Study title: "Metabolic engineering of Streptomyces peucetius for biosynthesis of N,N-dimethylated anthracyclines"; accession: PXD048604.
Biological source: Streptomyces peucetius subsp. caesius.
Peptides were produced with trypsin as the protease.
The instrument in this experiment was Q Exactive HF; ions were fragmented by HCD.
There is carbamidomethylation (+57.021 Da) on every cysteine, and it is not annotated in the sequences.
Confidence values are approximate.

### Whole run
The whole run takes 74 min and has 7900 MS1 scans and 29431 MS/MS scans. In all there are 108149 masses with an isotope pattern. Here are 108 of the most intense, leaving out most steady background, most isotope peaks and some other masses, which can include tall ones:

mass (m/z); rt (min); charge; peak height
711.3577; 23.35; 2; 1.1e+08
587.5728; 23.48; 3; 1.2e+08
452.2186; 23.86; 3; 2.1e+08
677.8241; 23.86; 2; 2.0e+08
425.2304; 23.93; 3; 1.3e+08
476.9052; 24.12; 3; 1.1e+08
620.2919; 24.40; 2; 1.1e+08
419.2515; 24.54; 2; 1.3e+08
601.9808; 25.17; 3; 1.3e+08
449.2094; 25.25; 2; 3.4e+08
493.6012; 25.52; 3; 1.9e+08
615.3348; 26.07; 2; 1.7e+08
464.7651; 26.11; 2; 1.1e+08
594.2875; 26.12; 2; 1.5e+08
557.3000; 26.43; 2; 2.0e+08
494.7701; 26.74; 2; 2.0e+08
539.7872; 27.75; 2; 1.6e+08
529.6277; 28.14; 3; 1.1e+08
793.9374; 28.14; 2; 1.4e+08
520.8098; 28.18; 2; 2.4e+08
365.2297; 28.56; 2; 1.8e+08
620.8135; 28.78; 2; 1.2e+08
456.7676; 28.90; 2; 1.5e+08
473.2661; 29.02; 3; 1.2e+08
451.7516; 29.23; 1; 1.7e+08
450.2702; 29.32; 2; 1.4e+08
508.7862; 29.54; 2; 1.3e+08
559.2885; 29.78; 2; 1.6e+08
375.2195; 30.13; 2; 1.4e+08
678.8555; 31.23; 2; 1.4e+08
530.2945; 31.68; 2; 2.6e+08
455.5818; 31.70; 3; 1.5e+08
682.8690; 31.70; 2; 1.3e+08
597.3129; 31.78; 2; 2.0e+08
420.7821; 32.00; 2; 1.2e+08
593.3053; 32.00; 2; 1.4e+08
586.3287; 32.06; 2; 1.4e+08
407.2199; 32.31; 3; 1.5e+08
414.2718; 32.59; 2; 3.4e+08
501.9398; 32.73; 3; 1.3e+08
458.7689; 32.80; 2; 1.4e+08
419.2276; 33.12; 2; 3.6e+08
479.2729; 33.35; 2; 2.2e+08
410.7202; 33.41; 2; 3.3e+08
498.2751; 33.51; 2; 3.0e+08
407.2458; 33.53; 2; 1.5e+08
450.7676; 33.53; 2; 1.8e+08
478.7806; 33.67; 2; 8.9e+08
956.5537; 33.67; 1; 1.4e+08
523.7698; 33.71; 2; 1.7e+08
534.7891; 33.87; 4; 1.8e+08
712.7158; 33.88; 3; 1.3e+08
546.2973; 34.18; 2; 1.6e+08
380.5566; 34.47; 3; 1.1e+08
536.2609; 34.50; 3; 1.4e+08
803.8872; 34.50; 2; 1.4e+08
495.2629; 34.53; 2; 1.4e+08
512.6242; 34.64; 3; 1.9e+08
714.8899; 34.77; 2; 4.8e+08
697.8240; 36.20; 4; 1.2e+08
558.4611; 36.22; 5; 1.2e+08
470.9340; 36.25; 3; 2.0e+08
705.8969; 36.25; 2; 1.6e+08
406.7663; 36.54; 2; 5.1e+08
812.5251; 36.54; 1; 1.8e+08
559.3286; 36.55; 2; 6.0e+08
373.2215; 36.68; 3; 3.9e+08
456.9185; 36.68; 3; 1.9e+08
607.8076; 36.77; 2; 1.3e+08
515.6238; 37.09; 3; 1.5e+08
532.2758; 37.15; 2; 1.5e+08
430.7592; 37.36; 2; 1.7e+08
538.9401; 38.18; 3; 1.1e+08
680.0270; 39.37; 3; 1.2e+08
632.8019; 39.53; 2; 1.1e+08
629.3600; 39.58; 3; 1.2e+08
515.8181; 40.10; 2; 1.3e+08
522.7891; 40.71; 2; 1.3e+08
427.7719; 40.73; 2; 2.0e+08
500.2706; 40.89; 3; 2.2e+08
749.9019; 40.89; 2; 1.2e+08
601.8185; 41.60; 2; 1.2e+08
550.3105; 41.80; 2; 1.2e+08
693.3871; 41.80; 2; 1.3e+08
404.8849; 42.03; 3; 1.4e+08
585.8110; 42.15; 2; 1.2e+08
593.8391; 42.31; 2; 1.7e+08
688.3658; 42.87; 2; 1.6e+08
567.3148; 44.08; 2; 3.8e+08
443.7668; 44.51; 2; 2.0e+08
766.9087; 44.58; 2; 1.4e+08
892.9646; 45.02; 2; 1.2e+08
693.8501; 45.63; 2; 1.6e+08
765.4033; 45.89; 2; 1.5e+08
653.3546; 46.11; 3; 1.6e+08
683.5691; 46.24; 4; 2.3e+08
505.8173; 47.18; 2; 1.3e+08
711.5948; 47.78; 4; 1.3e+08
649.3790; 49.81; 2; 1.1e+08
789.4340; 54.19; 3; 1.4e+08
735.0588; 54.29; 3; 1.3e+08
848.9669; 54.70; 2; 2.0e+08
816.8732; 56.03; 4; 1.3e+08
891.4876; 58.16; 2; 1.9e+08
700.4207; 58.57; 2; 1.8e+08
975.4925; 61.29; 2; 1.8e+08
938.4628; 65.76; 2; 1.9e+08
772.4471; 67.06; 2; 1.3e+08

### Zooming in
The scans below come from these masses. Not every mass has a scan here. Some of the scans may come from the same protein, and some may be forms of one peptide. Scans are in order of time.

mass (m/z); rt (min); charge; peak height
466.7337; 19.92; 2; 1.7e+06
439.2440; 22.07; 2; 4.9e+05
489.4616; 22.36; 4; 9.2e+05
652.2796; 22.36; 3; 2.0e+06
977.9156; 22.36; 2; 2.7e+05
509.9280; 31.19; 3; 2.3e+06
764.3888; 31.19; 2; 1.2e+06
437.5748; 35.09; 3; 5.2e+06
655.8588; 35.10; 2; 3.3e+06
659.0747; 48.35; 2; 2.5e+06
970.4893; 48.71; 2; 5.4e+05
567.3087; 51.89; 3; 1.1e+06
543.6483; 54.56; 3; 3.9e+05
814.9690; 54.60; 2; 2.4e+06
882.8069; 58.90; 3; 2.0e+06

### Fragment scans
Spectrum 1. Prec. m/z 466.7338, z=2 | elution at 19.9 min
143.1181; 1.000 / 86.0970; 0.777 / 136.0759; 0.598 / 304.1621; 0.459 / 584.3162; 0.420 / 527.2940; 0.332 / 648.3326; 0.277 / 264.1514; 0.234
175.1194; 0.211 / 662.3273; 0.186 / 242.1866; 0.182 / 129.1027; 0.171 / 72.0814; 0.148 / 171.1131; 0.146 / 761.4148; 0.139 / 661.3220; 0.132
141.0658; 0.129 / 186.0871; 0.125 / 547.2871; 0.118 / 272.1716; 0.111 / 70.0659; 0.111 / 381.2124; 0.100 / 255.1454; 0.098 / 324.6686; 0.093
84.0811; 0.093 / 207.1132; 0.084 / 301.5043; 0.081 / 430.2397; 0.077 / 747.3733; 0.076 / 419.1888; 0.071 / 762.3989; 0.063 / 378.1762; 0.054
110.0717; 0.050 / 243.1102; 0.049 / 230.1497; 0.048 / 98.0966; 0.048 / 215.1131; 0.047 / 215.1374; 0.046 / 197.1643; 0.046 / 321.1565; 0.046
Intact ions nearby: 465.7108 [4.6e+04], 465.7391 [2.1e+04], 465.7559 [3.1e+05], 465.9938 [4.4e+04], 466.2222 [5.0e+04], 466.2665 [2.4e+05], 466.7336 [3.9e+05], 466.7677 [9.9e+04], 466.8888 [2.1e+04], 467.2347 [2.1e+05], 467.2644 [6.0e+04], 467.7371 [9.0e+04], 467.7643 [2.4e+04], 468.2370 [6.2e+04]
Likeliest peptide: GGAYGPGTPR (0.99)
Fragment ions: 70.0659 [immonium P]; 136.0759 [immonium Y]; 175.1194 [y1+]; 186.0871 [b3+]; 255.1454 [y2-NH3+]; 264.1514 [y5++]; 272.1716 [y2+]; 430.2397 [y4+]; 527.2940 [y5+]; 584.3162 [y6+]; 747.3733 [y7+]
Apparently also in the isolation window: GLITKDER, 2+, precursor 466.27. Ions: 171.1131 [b2+]; 304.1621 [y2+]; 419.1888 [y3+]; 547.2871 [y4+]; 648.3326 [y5+]; 761.4148 [y6+]

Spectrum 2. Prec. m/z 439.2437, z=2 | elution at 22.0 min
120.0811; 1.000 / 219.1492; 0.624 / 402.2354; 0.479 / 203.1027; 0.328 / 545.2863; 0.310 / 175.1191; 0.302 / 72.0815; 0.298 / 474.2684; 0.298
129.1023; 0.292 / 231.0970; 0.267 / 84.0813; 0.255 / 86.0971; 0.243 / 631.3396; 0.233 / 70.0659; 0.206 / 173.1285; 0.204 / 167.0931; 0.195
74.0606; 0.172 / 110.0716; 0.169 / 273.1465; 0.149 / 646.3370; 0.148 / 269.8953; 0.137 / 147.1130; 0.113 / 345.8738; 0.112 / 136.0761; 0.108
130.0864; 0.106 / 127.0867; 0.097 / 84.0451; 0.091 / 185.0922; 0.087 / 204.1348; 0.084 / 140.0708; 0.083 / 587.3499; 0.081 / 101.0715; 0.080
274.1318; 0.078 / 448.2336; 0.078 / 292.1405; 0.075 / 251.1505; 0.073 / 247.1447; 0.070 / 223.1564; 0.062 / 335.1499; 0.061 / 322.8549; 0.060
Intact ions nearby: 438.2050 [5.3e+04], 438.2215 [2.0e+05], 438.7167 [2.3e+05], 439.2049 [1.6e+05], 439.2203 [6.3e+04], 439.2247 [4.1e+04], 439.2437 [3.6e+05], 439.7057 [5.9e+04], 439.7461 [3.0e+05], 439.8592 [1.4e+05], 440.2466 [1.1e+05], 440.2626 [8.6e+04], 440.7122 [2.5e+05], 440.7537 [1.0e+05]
Likeliest peptide: FVSAAPGTK (0.90)
Fragment ions: 70.0659 [immonium P]; 72.0815 [immonium V]; 74.0606 [immonium T]; 84.0813 [immonium K-NH3]; 120.0811 [immonium F]; 129.1023 [y1-H2O+]; 130.0864 [y1-NH3+]; 147.1130 [y1+]; 219.1492 [a2+]; 247.1447 [b2+]; 402.2354 [y4+]; 631.3396 [y7+]

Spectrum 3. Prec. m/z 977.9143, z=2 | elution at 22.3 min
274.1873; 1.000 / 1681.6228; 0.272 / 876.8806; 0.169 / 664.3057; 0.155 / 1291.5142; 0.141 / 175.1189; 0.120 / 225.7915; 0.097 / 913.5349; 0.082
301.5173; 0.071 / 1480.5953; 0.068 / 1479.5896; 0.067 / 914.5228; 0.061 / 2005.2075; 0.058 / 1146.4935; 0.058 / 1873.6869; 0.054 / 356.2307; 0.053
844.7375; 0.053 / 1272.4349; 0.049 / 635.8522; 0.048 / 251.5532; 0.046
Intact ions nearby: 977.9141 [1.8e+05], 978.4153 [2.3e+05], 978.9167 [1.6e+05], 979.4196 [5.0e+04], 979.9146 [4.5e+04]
Likeliest peptide: SDASEYRTEHDSMGDVR (0.90)
Fragment ions: 175.1189 [y1+]; 274.1873 [y2+]; 664.3057 [y6+]; 876.8806 [y15++]; 1146.4935 [y10+]; 1291.5142 [b11+]; 1681.6228 [b15+]

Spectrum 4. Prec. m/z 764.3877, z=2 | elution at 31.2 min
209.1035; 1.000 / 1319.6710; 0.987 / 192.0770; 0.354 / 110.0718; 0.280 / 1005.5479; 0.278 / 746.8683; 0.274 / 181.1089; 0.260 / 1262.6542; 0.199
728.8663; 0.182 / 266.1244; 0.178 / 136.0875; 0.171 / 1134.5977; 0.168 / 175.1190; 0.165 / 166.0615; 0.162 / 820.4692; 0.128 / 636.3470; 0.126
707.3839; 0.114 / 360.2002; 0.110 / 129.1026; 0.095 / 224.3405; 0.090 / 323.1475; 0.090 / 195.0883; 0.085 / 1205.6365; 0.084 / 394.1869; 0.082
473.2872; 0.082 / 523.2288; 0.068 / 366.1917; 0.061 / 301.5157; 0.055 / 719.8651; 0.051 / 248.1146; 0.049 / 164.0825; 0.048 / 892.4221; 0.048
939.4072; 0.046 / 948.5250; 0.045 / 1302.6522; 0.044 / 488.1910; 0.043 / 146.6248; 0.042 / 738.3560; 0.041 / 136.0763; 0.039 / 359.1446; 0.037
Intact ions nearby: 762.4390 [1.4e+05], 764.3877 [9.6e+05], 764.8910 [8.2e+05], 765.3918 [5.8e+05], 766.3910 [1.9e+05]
Likeliest peptide: AHGGAEGQLAYIGQR (0.99)
Fragment ions: 110.0718 [immonium H]; 136.0763 [immonium Y]; 175.1190 [y1+]; 181.1089 [a2+]; 195.0883 [internal HG]; 209.1035 [b2+]; 248.1146 [b3-H2O+]; 266.1244 [b3+]; 323.1475 [b4+]; 360.2002 [y3+]; 366.1917 [a5+]; 394.1869 [b5+]; 473.2872 [y4+]; 523.2288 [b6+]; 636.3470 [y5+]; 707.3839 [y6+]; 719.8651 [y14-H2O++]; 728.8663 [y14++]; 820.4692 [y7+]; 892.4221 [b10+]; 948.5250 [y8+]; 1005.5479 [y9+]; 1134.5977 [y10+]; 1205.6365 [y11+]; 1262.6542 [y12+]; 1302.6522 [y13-NH3+]; 1319.6710 [y13+]

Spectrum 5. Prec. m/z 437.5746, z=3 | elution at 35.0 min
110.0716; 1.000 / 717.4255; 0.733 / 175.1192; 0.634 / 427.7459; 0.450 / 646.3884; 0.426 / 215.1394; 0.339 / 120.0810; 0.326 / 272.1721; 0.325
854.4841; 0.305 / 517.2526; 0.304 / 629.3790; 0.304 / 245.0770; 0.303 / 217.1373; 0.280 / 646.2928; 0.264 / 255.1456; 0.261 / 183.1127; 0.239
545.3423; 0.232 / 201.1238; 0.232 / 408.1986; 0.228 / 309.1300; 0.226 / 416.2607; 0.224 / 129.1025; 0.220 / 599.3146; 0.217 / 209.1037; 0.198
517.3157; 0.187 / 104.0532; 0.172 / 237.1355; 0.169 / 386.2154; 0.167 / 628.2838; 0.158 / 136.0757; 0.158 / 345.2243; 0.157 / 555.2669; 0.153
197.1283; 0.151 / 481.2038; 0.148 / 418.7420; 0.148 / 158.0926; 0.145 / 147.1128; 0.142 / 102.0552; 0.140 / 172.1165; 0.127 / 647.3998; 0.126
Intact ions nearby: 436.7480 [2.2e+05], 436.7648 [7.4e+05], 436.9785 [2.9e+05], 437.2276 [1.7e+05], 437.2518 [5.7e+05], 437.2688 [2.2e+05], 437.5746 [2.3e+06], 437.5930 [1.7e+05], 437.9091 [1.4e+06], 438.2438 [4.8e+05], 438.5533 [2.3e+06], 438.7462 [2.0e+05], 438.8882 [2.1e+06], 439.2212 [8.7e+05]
Likeliest peptide: LDEVHATGSLLR (0.99)
Fragment ions: 102.0552 [immonium E]; 110.0716 [immonium H]; 158.0926 [y1-NH3+]; 175.1192 [y1+]; 201.1238 [a2+]; 209.1037 [internal HA]; 237.1355 [internal VH]; 245.0770 [internal DE]; 418.7420 [y8-H2O++]; 427.7459 [y8++]; 481.2038 [internal DEVH]; 545.3423 [y5+]; 599.3146 [y11++]; 646.3884 [y6+]; 717.4255 [y7+]; 854.4841 [y8+]
Apparently also in the isolation window: GNHVFIEMNPR, 3+, precursor 438.55. Ions: 272.1721 [y2+]; 309.1300 [b3+]; 386.2154 [y3+]; 408.1986 [b4+]; 517.2526 [y4+]; 555.2669 [b5+]

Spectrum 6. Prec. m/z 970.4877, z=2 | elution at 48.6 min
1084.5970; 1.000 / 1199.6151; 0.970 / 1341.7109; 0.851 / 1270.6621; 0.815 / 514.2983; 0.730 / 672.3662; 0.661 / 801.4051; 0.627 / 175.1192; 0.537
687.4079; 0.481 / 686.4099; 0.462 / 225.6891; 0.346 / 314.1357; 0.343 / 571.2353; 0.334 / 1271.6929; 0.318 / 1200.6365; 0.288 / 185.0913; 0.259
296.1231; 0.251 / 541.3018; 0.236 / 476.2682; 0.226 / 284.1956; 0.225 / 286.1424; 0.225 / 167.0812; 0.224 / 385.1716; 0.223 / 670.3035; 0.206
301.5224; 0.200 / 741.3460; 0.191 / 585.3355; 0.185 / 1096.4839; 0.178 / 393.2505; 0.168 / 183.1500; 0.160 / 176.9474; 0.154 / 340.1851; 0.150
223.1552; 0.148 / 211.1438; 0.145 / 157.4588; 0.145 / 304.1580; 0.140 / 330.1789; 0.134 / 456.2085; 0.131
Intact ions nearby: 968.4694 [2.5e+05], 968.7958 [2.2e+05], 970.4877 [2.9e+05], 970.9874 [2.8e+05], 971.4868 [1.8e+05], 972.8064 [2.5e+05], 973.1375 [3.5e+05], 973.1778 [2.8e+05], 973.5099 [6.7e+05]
Likeliest peptide: LGDPSEAADLGIESAPLER (0.99)
Fragment ions: 167.0812 [internal PS-H2O]; 175.1192 [y1+]; 183.1500 [internal PL-CO]; 185.0913 [internal PS]; 211.1438 [internal PL]; 284.1956 [internal LGI]; 286.1424 [b3+]; 296.1231 [internal PSE-H2O]; 304.1580 [y2+]; 314.1357 [internal PSE]; 340.1851 [internal PLE]; 385.1716 [internal PSEA]; 456.2085 [internal PSEAA]; 514.2983 [y4+]; 571.2353 [internal PSEAAD]; 585.3355 [y5+]; 670.3035 [b7+]; 672.3662 [y6+]; 741.3460 [b8+]; 801.4051 [y7+]; 1084.5970 [y10+]; 1199.6151 [y11+]; 1270.6621 [y12+]; 1341.7109 [y13+]

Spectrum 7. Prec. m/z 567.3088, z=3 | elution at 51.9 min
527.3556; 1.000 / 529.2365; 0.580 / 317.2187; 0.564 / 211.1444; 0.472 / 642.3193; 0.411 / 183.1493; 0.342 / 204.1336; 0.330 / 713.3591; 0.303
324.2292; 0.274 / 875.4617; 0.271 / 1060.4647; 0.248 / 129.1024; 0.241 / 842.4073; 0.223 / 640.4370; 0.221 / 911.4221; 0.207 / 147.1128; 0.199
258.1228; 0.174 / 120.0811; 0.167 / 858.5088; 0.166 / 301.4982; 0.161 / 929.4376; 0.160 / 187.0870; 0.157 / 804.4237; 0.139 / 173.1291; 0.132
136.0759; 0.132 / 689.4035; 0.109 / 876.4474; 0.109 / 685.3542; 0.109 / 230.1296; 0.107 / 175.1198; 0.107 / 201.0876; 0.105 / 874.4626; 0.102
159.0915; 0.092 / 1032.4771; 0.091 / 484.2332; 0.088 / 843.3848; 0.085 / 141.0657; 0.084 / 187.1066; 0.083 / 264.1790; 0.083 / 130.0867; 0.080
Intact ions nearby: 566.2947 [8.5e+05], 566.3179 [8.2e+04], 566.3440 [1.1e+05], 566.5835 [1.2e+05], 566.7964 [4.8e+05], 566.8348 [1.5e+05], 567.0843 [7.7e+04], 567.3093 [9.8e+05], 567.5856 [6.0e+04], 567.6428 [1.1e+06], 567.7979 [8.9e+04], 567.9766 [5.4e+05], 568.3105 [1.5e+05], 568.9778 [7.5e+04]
Likeliest peptide: NREEIAESMIPIIGK (0.99)
Fragment ions: 129.1024 [y1-H2O+]; 130.0867 [y1-NH3+]; 147.1128 [y1+]; 183.1493 [internal IP-CO]; 187.1066 [y2-NH3+]; 201.0876 [internal AE]; 204.1336 [y2+]; 211.1444 [internal IP]; 264.1790 [y5++]; 317.2187 [y3+]; 324.2292 [internal IPI]; 527.3556 [y5+]; 529.2365 [b4+]; 640.4370 [y6+]; 642.3193 [b5+]; 713.3591 [b6+]; 842.4073 [b7+]; 858.5088 [y8+]; 911.4221 [b8-H2O+]; 929.4376 [b8+]; 1032.4771 [a9+]; 1060.4647 [b9+]

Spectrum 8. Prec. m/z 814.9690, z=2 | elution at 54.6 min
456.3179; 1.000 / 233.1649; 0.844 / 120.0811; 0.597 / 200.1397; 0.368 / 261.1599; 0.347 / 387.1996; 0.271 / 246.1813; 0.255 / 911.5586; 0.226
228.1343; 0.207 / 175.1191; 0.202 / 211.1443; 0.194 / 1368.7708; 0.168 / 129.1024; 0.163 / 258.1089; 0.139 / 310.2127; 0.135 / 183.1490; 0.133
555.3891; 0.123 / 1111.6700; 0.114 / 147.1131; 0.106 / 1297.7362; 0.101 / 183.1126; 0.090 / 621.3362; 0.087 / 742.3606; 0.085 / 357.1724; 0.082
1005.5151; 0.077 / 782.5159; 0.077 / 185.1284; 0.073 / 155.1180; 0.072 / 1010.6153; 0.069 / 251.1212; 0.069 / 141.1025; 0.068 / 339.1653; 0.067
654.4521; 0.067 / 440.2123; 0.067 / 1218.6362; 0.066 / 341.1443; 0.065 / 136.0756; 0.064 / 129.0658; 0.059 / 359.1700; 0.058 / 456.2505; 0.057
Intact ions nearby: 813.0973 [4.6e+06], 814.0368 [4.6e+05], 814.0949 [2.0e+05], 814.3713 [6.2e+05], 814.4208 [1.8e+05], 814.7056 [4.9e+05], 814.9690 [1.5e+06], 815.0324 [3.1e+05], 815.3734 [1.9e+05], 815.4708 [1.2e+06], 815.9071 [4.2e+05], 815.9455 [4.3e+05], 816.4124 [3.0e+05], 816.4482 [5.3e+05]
Likeliest peptide: FIAGETVEQVVPIVK (0.99)
Fragment ions: 120.0811 [immonium F]; 129.0658 [internal AG]; 129.1024 [y1-H2O+]; 147.1131 [y1+]; 183.1490 [internal PI-CO]; 185.1284 [internal IA]; 200.1397 [internal QV-CO]; 211.1443 [internal PI]; 228.1343 [internal QV]; 233.1649 [a2+]; 246.1813 [y2+]; 258.1089 [internal EQ]; 261.1599 [b2+]; 310.2127 [internal VPI]; 456.3179 [y4+]; 555.3891 [y5+]; 654.4521 [y6+]; 782.5159 [y7+]; 911.5586 [y8+]; 1010.6153 [y9+]; 1111.6700 [y10+]; 1297.7362 [y12+]; 1368.7708 [y13+]

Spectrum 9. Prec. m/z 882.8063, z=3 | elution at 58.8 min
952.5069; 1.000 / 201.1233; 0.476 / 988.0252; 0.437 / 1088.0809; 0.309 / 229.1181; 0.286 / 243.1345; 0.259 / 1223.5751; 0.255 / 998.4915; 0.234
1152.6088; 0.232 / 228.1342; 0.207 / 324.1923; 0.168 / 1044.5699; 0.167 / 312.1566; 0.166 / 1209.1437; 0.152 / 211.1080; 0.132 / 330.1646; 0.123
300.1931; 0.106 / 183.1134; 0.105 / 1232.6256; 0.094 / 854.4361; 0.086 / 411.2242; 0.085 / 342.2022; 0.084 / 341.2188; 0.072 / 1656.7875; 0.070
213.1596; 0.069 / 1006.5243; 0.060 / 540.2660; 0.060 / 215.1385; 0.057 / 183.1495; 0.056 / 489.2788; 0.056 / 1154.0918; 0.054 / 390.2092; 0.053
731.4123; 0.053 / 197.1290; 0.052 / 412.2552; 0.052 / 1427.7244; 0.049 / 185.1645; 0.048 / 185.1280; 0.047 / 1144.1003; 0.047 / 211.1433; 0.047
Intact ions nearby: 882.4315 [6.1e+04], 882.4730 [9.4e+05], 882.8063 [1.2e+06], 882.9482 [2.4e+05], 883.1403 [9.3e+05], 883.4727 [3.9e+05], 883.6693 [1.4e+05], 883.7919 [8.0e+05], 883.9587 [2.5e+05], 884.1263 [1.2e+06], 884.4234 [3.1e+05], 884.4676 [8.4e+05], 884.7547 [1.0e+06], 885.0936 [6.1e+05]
Likeliest peptide: EVLESLAPVFTARPEYAQAGIVER via the M+1 peak (0.90)
Fragment ions: 185.1280 [internal LA]; 185.1645 [internal VL-CO]; 197.1290 [internal PV]; 201.1233 [a2+]; 211.1080 [b2-H2O+]; 213.1596 [internal VL]; 215.1385 [internal LE-CO]; 229.1181 [b2+]; 243.1345 [internal LE]; 312.1566 [internal LES-H2O]; 324.1923 [b3-H2O+]; 330.1646 [internal LES]; 341.2188 [internal AGIV]; 342.2022 [b3+]; 540.2660 [b5-H2O+]; 854.4361 [y15++]; 952.5069 [y17++]; 988.0252 [y18++]; 1006.5243 [y9+]; 1044.5699 [y19++]; 1088.0809 [y20++]; 1144.1003 [y21-NH3++]; 1152.6088 [y21++]; 1209.1437 [y22++]; 1232.6256 [y11+]

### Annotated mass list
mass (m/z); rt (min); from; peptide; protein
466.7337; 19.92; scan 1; GGAYGPGTPR; azoR
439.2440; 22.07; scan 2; FVSAAPGTK; proline dehydrogenase (A0ABY6IC61)
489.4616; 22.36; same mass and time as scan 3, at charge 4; SDASEYRTEHDSMGDVR; -
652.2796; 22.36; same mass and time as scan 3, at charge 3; SDASEYRTEHDSMGDVR; -
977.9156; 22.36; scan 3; SDASEYRTEHDSMGDVR; -
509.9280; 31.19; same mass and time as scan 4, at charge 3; AHGGAEGQLAYIGQR; -
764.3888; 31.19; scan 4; AHGGAEGQLAYIGQR; -
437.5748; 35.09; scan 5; LDEVHATGSLLR; -
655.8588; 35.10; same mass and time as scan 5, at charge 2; LDEVHATGSLLR; -
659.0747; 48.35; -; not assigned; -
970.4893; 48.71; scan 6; LGDPSEAADLGIESAPLER; -
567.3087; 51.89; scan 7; NREEIAESMIPIIGK; Glyceraldehyde-3-phosphate dehydrogenase (A0ABY6IJC7)
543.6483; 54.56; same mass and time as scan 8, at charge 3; FIAGETVEQVVPIVK; proline dehydrogenase (A0ABY6IC61)
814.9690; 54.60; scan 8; FIAGETVEQVVPIVK; proline dehydrogenase (A0ABY6IC61)
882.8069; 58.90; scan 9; EVLESLAPVFTARPEYAQAGIVER via the M+1 peak; -

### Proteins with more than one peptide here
- Scans 2 and 8: 2 peptides of proline dehydrogenase (OGH68_26090, A0ABY6IC61). These scans cover residues 18-26 and 32-46 of its 326 residues.